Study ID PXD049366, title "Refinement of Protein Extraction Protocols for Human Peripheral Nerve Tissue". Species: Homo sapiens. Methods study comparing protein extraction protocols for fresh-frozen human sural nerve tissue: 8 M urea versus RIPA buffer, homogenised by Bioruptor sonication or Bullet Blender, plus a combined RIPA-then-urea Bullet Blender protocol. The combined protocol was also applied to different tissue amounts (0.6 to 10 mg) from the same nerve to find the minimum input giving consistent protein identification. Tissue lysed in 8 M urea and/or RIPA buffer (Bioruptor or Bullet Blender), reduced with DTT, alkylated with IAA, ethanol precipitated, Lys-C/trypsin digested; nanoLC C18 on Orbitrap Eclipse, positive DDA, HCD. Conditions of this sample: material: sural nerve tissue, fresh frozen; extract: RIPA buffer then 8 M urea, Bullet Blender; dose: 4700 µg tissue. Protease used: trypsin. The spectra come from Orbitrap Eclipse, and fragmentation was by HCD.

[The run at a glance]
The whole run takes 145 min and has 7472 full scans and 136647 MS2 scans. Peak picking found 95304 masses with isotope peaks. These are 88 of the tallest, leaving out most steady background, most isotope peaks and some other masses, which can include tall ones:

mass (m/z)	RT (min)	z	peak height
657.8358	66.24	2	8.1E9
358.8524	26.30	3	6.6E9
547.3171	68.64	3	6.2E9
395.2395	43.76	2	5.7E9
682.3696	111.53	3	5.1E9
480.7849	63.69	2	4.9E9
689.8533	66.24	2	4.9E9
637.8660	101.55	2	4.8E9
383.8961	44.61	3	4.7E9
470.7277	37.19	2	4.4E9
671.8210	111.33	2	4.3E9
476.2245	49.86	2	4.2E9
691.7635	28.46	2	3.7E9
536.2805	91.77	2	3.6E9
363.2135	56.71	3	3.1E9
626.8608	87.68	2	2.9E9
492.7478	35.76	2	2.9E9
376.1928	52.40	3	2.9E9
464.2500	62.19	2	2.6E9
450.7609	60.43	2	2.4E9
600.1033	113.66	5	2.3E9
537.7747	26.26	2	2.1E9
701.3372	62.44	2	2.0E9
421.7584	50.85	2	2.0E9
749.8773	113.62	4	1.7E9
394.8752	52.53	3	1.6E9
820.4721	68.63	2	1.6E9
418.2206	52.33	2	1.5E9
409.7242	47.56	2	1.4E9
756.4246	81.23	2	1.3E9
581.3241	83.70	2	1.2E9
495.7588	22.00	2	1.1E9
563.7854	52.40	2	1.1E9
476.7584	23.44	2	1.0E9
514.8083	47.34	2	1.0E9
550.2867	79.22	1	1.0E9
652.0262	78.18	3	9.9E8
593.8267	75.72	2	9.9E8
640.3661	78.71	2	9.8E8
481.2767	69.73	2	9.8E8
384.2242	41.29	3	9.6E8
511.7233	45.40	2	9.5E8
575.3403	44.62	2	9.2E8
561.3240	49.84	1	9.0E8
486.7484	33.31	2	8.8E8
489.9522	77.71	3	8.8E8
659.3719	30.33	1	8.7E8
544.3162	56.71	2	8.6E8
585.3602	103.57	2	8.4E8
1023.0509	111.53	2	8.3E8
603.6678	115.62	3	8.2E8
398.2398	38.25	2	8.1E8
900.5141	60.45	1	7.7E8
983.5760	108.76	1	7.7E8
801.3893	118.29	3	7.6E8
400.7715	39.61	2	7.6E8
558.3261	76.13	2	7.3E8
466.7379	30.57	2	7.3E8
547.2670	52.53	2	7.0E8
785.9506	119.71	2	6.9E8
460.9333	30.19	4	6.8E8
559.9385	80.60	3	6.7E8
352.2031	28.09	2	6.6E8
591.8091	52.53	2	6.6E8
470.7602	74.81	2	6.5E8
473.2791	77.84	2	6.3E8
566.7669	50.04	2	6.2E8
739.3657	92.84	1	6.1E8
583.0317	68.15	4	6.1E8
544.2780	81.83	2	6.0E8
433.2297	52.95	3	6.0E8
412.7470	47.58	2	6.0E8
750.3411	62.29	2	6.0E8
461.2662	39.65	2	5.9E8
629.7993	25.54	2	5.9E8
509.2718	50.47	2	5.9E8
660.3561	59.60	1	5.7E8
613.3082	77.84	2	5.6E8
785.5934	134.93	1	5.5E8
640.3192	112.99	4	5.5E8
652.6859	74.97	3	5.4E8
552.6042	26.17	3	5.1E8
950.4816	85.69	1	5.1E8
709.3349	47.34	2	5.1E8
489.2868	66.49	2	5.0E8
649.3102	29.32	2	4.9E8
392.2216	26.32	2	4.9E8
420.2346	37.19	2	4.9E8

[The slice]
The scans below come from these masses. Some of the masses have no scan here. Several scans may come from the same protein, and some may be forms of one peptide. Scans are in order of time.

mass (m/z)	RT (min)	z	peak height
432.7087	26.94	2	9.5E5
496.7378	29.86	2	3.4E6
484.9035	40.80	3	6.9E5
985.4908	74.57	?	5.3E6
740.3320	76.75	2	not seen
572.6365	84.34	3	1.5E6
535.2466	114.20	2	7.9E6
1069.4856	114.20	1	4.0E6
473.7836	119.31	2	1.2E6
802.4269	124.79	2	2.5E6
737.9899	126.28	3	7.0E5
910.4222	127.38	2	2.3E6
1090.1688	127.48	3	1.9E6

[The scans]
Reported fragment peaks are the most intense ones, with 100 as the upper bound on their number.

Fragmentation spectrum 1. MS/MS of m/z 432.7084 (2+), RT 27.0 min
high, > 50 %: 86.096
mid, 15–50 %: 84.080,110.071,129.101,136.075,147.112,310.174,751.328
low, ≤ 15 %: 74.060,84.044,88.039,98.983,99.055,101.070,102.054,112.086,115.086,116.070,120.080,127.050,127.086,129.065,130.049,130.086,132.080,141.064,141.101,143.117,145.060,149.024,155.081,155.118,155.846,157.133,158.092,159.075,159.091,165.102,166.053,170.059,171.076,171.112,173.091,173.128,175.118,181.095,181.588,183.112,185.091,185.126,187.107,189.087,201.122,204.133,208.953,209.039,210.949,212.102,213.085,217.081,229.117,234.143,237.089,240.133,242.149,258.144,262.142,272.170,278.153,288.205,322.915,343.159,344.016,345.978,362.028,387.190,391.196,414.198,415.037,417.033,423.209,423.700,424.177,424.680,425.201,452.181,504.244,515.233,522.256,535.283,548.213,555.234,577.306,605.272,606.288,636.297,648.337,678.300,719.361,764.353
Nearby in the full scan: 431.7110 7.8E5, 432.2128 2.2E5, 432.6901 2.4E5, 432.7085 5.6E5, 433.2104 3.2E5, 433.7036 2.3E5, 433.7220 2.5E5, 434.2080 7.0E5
What each peak is:
- y1 +K, 147.112
- y2 +Y, 310.174
- y3 +D, 425.201
- y4 +P, 522.256
- y5 +N, 636.297
- y6 +D, 751.328
- b2 +ID, 229.117
- b3 +N, 343.159
- b5 +PD, 555.234
- y1-H2O, 129.101
- y1-NH3, 130.086
- y4-H2O, 504.244
- a2, 201.122
- precursor-H2O++, 423.700
- imm. K-NH3, 84.080
- imm. L/I, 86.096
- imm. D, 88.039
- imm. Y, 136.075
Candidate: IDNPDYK (prob. 99%)

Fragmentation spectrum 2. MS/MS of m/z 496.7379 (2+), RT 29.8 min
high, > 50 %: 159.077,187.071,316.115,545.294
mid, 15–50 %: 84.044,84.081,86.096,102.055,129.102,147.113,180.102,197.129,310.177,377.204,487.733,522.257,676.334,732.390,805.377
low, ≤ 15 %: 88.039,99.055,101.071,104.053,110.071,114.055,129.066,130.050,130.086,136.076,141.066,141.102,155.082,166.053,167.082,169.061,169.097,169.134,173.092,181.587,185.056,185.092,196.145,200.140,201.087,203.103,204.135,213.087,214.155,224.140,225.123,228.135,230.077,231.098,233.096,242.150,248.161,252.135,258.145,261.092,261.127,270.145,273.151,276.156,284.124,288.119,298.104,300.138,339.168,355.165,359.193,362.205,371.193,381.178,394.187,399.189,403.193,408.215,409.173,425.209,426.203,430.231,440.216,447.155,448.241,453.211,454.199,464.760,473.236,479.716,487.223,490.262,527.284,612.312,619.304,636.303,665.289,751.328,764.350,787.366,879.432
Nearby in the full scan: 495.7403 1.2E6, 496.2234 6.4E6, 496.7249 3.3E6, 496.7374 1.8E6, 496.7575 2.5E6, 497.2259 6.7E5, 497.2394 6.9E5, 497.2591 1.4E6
Compared with scan 1, this peptide measures about 128.06 Da heavier. The peaks in common include that scan's y1, y2, y3, y4, y5 and y6.
What each peak is:
- y1 +K, 147.113
- y2 +Y, 310.177
- y3 +D, 425.209
- y4 +P, 522.257
- y5 +N, 636.303
- y6 +D, 751.328
- b2 +QI, 242.150
- y1-H2O, 129.102
- y1-NH3, 130.086
- b2-H2O, 224.140
- b2-NH3, 225.123
- b3-H2O, 339.168
- b4-H2O, 453.211
- b4-NH3, 454.199
- b6-H2O, 665.289
- a1, 101.071
- a2, 214.155
- precursor-H2O++, 487.733
- imm. Q-NH3, 84.044
- imm. K-NH3, 84.081
- imm. L/I, 86.096
- imm. D, 88.039
- imm. Y, 136.076
Candidate: QIDNPDYK (prob. 99%)
Looks chimeric with: DAEMPATEK, charge 2, m/z 496.22; its peaks: b2 187.071, y2 276.156, b3 316.115, y3 377.204, b4 447.155, y4 448.241, y5 545.294, y6 676.334, y7 805.377

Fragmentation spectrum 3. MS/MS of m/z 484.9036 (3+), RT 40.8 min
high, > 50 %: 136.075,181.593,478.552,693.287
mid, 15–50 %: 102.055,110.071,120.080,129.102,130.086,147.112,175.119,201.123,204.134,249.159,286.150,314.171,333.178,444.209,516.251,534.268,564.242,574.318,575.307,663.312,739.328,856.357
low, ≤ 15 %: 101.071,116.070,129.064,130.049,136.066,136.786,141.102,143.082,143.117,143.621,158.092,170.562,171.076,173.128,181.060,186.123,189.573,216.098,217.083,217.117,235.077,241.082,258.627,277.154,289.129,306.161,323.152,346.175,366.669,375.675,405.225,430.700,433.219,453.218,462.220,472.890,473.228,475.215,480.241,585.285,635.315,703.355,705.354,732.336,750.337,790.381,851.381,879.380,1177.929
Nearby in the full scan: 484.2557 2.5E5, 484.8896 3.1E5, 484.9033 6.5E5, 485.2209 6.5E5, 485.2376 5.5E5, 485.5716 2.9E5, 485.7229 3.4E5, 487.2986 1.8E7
What each peak is:
- y1 +K, 147.112
- y2 +G, 204.134
- y3 +E, 333.178
- y5 +LQ, 574.318
- y6 +Q[Deamidated], 703.355
- y7 +S, 790.381
- b2 +RE, 286.150
- b3 +F, 433.219
- b3++, 217.117
- b4 +T, 534.268
- b5 +E, 663.312
- b6 +S, 750.337
- b6++, 375.675
- b7 +Q[Deamidated], 879.380
- y1-H2O, 129.102
- y1-NH3, 130.086
- y2-H2O, 186.123
- y4-NH3, 444.209
- b4-H2O, 516.251
- b4-H2O++, 258.627
- b5-H2O++, 323.152
- b6-H2O, 732.336
- b6-H2O++, 366.669
- a3, 405.225
- a5, 635.315
- imm. Q, 101.071
- imm. E, 102.055
- imm. F, 120.080
Candidate: REFTESQ[Deamidated]LQEGK (prob. 65%); or REFTESQLQ[Deamidated]EGK (prob. 30%)

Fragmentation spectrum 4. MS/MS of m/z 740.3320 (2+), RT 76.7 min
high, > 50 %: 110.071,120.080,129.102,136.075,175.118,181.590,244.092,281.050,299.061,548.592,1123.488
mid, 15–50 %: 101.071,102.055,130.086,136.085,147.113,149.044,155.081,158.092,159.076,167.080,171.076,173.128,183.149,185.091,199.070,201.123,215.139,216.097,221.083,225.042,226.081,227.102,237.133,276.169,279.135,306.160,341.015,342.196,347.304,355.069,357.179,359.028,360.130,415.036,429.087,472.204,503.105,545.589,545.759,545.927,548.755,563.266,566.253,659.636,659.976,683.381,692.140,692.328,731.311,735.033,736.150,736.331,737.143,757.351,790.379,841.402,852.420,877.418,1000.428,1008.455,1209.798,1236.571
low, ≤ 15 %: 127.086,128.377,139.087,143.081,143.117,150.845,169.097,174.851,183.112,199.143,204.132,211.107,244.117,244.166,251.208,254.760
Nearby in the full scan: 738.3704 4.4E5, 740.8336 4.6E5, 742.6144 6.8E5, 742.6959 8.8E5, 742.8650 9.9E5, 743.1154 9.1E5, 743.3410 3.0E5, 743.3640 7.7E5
What each peak is:
- y1 +R, 175.118
- y2 +M, 306.160
- y4 +QE, 563.266
- y6 +NI, 790.379
- y7 +S, 877.418
- y8 +M, 1008.455
- y9 +D, 1123.488
- y10 +I, 1236.571
- b2 +NE, 244.092
- b3 +I, 357.179
- b4 +D, 472.204
- y1-NH3, 158.092
- b2-H2O, 226.081
- a2, 216.097
- imm. Q, 101.071
- imm. E, 102.055
Candidate: NEIDMSNIQEMR (prob. 99%)

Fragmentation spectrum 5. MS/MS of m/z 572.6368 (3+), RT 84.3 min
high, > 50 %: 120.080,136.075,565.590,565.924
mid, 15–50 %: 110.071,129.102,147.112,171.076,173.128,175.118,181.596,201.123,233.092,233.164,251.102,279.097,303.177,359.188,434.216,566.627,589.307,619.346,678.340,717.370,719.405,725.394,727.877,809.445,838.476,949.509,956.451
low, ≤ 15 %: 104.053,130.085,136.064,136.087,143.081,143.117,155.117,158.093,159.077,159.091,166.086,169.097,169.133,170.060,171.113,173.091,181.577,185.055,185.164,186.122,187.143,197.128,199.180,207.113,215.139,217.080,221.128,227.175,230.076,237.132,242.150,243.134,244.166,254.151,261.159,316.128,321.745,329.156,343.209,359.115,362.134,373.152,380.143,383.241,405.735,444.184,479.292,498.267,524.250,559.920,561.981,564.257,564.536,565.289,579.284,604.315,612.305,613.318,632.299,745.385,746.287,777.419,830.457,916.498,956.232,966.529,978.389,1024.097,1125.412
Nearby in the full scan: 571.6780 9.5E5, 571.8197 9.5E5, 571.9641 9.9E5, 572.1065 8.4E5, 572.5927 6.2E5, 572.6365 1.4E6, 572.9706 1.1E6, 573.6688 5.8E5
What each peak is:
- y1 +K, 147.112
- y3 +HV, 383.241
- y4 +D, 498.267
- y5 +N, 612.305
- y6 +I, 725.394
- y7 +L, 838.476
- y8 +Q, 966.529
- y11++ +GTI, 619.346
- y13++ +TV, 719.405
- b2 +YD, 279.097
- b3 +T, 380.143
- y1-H2O, 129.102
- y1-NH3, 130.085
- y8-NH3, 949.509
- b3-H2O, 362.134
- a2, 251.102
- precursor-H2O+++, 566.627
- imm. H, 110.071
- imm. Y, 136.075
Candidate: YDTVGTIQLINDHVK (prob. 99%)

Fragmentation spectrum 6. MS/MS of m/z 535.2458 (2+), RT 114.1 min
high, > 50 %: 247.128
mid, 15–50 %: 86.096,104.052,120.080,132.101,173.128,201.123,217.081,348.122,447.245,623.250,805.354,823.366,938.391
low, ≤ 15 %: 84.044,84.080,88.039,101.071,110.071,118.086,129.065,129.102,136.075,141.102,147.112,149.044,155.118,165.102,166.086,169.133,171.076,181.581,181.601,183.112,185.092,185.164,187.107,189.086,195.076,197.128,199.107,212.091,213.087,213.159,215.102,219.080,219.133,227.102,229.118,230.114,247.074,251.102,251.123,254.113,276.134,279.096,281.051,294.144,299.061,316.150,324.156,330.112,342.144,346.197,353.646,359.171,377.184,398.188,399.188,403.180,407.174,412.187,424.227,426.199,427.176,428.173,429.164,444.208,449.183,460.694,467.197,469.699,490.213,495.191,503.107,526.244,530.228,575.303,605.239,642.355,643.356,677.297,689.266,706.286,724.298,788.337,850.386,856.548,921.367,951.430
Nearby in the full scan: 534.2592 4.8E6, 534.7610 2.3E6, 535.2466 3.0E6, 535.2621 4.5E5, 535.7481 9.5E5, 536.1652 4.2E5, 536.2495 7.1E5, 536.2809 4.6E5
What each peak is:
- y1 +L, 132.101
- y2 +D, 247.128
- y3 +V, 346.197
- y4 +T, 447.245
- y5 +Q, 575.303
- b2 +TD, 217.081
- b3 +M, 348.122
- b4 +F, 495.191
- b5 +Q, 623.250
- b6 +T, 724.298
- b7 +V, 823.366
- b8 +D, 938.391
- y2-H2O, 229.118
- b3-H2O, 330.112
- b5-H2O, 605.239
- b6-H2O, 706.286
- b7-H2O, 805.354
- b8-NH3, 921.367
- a2, 189.086
- a4, 467.197
- precursor-H2O++, 526.244
- int TV-CO, 173.128
- int TV-H2O, 183.112
- int VD-CO, 187.107
- int TV, 201.123
- int VD, 215.102
- int DM-CO, 219.080
- int QT, 230.114
- int DM, 247.074
- int FQ, 276.134
- int TVD, 316.150
- int FQT-H2O, 359.171
- int FQT, 377.184
- int MFQ, 407.174
- int QTVD, 444.208
- imm. Q-NH3, 84.044
- imm. L/I, 86.096
- imm. D, 88.039
- imm. Q, 101.071
- imm. M, 104.052
- imm. F, 120.080
Candidate: TDMFQTVDL (prob. 99%)

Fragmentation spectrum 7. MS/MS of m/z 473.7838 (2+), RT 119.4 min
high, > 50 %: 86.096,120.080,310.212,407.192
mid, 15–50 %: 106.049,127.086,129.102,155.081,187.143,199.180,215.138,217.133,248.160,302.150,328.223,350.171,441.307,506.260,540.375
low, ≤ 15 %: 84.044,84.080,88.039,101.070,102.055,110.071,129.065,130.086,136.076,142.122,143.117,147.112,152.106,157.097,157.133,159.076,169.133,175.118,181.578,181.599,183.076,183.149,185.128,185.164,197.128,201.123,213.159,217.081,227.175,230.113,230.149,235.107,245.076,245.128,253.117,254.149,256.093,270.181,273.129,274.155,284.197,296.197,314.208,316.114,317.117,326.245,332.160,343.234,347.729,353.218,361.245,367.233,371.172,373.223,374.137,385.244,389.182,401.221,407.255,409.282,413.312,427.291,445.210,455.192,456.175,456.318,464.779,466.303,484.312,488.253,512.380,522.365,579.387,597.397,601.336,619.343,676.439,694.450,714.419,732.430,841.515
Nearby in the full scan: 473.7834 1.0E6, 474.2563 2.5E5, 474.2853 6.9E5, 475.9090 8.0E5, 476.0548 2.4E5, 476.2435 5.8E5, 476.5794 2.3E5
What each peak is:
- y1 +S, 106.049
- y2 +F, 253.117
- y3 +P, 350.171
- y4 +G, 407.192
- y5 +V, 506.260
- y6 +I, 619.343
- y7 +I, 732.430
- b2 +LT, 215.138
- b3 +I, 328.223
- b4 +I, 441.307
- b5 +V, 540.375
- b6 +G, 597.397
- b7 +P, 694.450
- b8 +F, 841.515
- y1-H2O, 88.039
- y2-H2O, 235.107
- y3-H2O, 332.160
- y4-H2O, 389.182
- y5-H2O, 488.253
- y6-H2O, 601.336
- y7-H2O, 714.419
- b2-H2O, 197.128
- b3-H2O, 310.212
- b5-H2O, 522.365
- b6-H2O, 579.387
- b7-H2O, 676.439
- a2, 187.143
- a4, 413.312
- a5, 512.380
- precursor-H2O++, 464.779
- int GP-CO, 127.086
- int VG-CO, 129.102
- int GP, 155.081
- int VG, 157.097
- int IV-CO, 185.164
- int II-CO, 199.180
- int IV, 213.159
- int PF-CO, 217.133
- int II, 227.175
- int PF, 245.128
- int VGP, 254.149
- int IVG, 270.181
- int GPF, 302.150
- int IIV, 326.245
- int IVGP, 367.233
- int VGPF, 401.221
- int TIIV, 427.291
- imm. L/I, 86.096
- imm. F, 120.080
Candidate: LTIIVGPFS (prob. 99%)

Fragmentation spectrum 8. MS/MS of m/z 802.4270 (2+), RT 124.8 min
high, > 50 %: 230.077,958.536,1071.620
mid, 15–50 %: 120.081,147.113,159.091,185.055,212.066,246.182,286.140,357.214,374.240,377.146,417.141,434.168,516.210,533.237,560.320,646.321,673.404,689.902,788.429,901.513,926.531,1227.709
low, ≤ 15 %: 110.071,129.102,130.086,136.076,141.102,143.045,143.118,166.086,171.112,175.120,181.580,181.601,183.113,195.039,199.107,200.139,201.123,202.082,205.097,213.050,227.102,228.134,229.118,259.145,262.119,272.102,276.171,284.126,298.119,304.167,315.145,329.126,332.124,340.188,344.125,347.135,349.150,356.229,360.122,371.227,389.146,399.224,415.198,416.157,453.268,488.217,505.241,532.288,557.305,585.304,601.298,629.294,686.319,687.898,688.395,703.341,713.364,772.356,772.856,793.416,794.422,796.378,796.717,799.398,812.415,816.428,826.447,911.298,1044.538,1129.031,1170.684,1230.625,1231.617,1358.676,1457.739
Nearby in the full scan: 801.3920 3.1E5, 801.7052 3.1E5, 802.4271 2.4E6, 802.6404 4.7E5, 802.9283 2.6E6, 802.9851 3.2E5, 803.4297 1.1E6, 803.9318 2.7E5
What each peak is:
- y1 +K, 147.113
- y2 +V, 246.182
- y3 +Q, 374.240
- y4 +W, 560.320
- y5 +L, 673.404
- y6 +D, 788.429
- y7 +L, 901.513
- y8 +G, 958.536
- y9 +L, 1071.620
- y10 +V, 1170.684
- y11 +G, 1227.709
- y12++ +F, 687.898
- b2 +DN, 230.077
- b3 +F, 377.146
- b4 +G, 434.168
- b5 +V, 533.237
- b6 +L, 646.321
- b7 +G, 703.341
- b8 +L, 816.428
- b10 +DL, 1044.538
- b11 +W, 1230.625
- b12 +Q, 1358.676
- b13 +V, 1457.739
- y1-H2O, 129.102
- y1-NH3, 130.086
- y3-H2O, 356.229
- y3-NH3, 357.214
- b2-H2O, 212.066
- b2-NH3, 213.050
- b3-NH3, 360.122
- b4-H2O, 416.157
- b4-NH3, 417.141
- b5-NH3, 516.210
- b6-NH3, 629.294
- b7-NH3, 686.319
- b8-NH3, 799.398
- a2, 202.082
- a3, 349.150
- a5, 505.241
- precursor-H2O++, 793.416
- int LG-CO, 143.118
- int LG, 171.112
- int QV-CO, 200.139
- int LD-CO, 201.123
- int FG, 205.097
- int QV, 228.134
- int LD, 229.118
- int NF, 262.119
- int GLD, 286.140
- int FGV, 304.167
- int WQ, 315.145
- int LGLD, 399.224
- int DLW, 415.198
- imm. F, 120.081
- imm. W, 159.091
- y12++ isotope, 688.395
Candidate: DNFGVLGLDLWQVK (prob. 99%)

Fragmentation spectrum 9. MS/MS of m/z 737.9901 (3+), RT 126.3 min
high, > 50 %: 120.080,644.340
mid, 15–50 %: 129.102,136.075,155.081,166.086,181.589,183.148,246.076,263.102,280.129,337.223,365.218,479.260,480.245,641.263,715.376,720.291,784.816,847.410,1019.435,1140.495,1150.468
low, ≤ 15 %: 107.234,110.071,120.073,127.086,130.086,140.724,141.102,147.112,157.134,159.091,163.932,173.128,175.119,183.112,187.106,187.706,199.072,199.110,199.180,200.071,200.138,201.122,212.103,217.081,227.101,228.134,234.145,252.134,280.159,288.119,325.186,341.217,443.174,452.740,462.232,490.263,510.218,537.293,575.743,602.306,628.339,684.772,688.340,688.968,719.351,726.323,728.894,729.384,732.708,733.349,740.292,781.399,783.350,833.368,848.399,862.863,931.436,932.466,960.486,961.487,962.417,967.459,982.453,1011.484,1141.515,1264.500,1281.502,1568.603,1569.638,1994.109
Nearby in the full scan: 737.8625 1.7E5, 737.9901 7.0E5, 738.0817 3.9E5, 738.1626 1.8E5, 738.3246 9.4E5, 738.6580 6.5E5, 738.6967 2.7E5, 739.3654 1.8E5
What each peak is:
- y1 +F, 166.086
- y2 +N, 280.129
- y4 +PI, 490.263
- y6 +PG, 644.340
- y7 +A, 715.376
- y9 +SE, 931.436
- b2 +NP, 212.103
- b6, 720.291
- b7 +L, 833.368
- b8 +E, 962.417
- b9 +G, 1019.435
- b10 +M, 1150.468
- b11 +M, 1281.502
- b14 +SEA, 1568.603
- y2-NH3, 263.102
- b11-NH3, 1264.500
- int PGP, 252.134
- int SEA, 288.119
- int PIN, 325.186
- int PGPI, 365.218
- int PTDE, 443.174
- int PGPIN, 479.260
- imm. F, 120.080
- imm. Y, 136.075
Candidate: NPTDEYLEGMMSEAPGPINF (prob. 99%)

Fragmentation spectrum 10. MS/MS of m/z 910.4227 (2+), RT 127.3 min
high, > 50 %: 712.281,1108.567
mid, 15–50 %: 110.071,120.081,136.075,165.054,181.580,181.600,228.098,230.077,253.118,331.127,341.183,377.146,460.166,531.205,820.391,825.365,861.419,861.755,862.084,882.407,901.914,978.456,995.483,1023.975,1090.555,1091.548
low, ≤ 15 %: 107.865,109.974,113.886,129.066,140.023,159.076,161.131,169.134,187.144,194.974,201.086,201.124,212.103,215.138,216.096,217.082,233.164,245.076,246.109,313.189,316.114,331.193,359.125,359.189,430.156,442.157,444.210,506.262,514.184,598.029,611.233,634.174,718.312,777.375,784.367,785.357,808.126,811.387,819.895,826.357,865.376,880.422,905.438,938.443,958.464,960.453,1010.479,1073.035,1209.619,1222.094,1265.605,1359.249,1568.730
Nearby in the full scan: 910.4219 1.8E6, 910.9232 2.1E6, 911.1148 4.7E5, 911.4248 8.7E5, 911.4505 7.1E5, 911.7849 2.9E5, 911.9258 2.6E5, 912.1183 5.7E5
What each peak is:
- y2 +AY, 253.118
- y5 +NDE, 611.233
- y6 +T, 712.281
- y7 +I, 825.365
- y8 +L, 938.443
- b3 +SGT, 246.109
- b4 +I, 359.189
- b5 +F, 506.262
- b8 +DNF, 882.407
- b9 +L, 995.483
- b10 +I, 1108.567
- b11 +T, 1209.619
- b3-H2O, 228.098
- b4-H2O, 341.183
- b7-NH3, 718.312
- b8-NH3, 865.376
- b9-NH3, 978.456
- b10-H2O, 1090.555
- b10-NH3, 1091.548
- precursor-NH3++, 901.914
- int GT, 159.076
- int TI-CO, 187.144
- int EA, 201.086
- int TI, 215.138
- int TN, 216.096
- int DE-CO, 217.082
- int DN, 230.077
- int DE, 245.076
- int DEA, 316.114
- int TND, 331.127
- int FDN, 377.146
- int NDEA, 430.156
- int ITND, 444.210
- int TNDE, 460.166
- imm. F, 120.081
- imm. Y, 136.075
Candidate: SGTIFDNFLITNDEAY (prob. 99%)

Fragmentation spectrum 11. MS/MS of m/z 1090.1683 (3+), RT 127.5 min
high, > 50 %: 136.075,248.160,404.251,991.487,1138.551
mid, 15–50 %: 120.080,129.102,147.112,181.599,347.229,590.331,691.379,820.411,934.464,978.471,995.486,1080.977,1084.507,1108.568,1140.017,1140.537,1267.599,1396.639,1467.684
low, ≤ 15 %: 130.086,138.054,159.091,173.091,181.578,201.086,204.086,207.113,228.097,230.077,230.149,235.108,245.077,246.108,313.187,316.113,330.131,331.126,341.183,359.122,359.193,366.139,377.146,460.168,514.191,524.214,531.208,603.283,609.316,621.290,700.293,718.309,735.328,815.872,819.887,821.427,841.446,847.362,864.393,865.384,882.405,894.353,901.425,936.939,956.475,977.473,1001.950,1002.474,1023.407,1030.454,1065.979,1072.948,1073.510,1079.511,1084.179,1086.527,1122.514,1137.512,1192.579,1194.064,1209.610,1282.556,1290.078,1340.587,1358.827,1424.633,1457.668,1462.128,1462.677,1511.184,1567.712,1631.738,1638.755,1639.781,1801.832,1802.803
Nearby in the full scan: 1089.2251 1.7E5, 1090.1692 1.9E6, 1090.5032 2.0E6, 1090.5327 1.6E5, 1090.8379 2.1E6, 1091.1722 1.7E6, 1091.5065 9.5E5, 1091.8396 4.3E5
Compared with scan 10, this peptide measures about 1448.65 Da heavier. The peaks in common include scan 10's b3, b4, b8, b9, b10 and b11.
What each peak is:
- y1 +K, 147.112
- y2 +T, 248.160
- y3 +V, 347.229
- y4 +G, 404.251
- y5 +W, 590.331
- y6 +T, 691.379
- y7 +E, 820.411
- y8 +N, 934.464
- y9 +G, 991.487
- y10 +F, 1138.551
- y11 +E, 1267.599
- y12 +E, 1396.639
- y13 +A, 1467.684
- y14++ +Y, 815.872
- y18++, 1030.454
- y19++ +T, 1080.977
- y20++ +I, 1137.512
- y21++ +L, 1194.064
- b3 +SGT, 246.108
- b4 +I, 359.193
- b6 +FD, 621.290
- b7 +N, 735.328
- b8 +F, 882.405
- b9 +L, 995.486
- b10 +I, 1108.568
- b11 +T, 1209.610
- b14 +NDE, 1567.712
- b15 +A, 1638.755
- b16 +Y, 1801.832
- y1-H2O, 129.102
- y1-NH3, 130.086
- y2-H2O, 230.149
- b3-H2O, 228.097
- b4-H2O, 341.183
- b6-H2O, 603.283
- b7-NH3, 718.309
- b8-H2O, 864.393
- b8-NH3, 865.384
- b9-H2O, 977.473
- b11-NH3, 1192.579
- precursor-H2O+++, 1084.179
- precursor-NH3+++, 1084.507
- int EA-CO, 173.091
- int EA, 201.086
- int AY-CO, 207.113
- int DN, 230.077
- int AY, 235.108
- int DE, 245.077
- int DEA, 316.113
- int AEE, 330.131
- int TND, 331.126
- int NDE, 359.122
- int FDN, 377.146
- int TNDE, 460.168
- int FDNF, 524.214
- imm. F, 120.080
- imm. Y, 136.075
- imm. W, 159.091
Candidate: SGTIFDNFLITNDEAYAEEFGNETWGVTK (prob. 99%)

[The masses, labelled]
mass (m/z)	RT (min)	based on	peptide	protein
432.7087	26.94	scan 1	IDNPDYK	CALR
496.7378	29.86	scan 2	QIDNPDYK	CALR
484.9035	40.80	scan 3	REFTESQ[Deamidated]LQEGK (site uncertain)	TAGLN
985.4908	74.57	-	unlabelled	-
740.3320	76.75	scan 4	NEIDMSNIQEMR	DLST
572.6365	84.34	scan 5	YDTVGTIQLINDHVK	SERPINA4
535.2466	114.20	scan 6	TDMFQTVDL	TAGLN
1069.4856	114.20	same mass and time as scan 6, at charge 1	TDMFQTVDL	TAGLN
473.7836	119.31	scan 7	LTIIVGPFS	EFEMP1
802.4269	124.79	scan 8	DNFGVLGLDLWQVK	CALR
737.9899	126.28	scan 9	NPTDEYLEGMMSEAPGPINF	MYL9
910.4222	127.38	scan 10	SGTIFDNFLITNDEAY	CALR
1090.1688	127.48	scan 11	SGTIFDNFLITNDEAYAEEFGNETWGVTK	CALR

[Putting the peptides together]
- Scans 1, 2, 8, 10 and 11: 5 peptides of Calreticulin (CALR, P27797). These scans cover residues 279-286 and 309-351 of its 417 residues.
- Scans 3 and 6: 2 peptides of Transgelin (TAGLN, Q01995). These scans cover residues 109-117 and 161-172 of its 201 residues.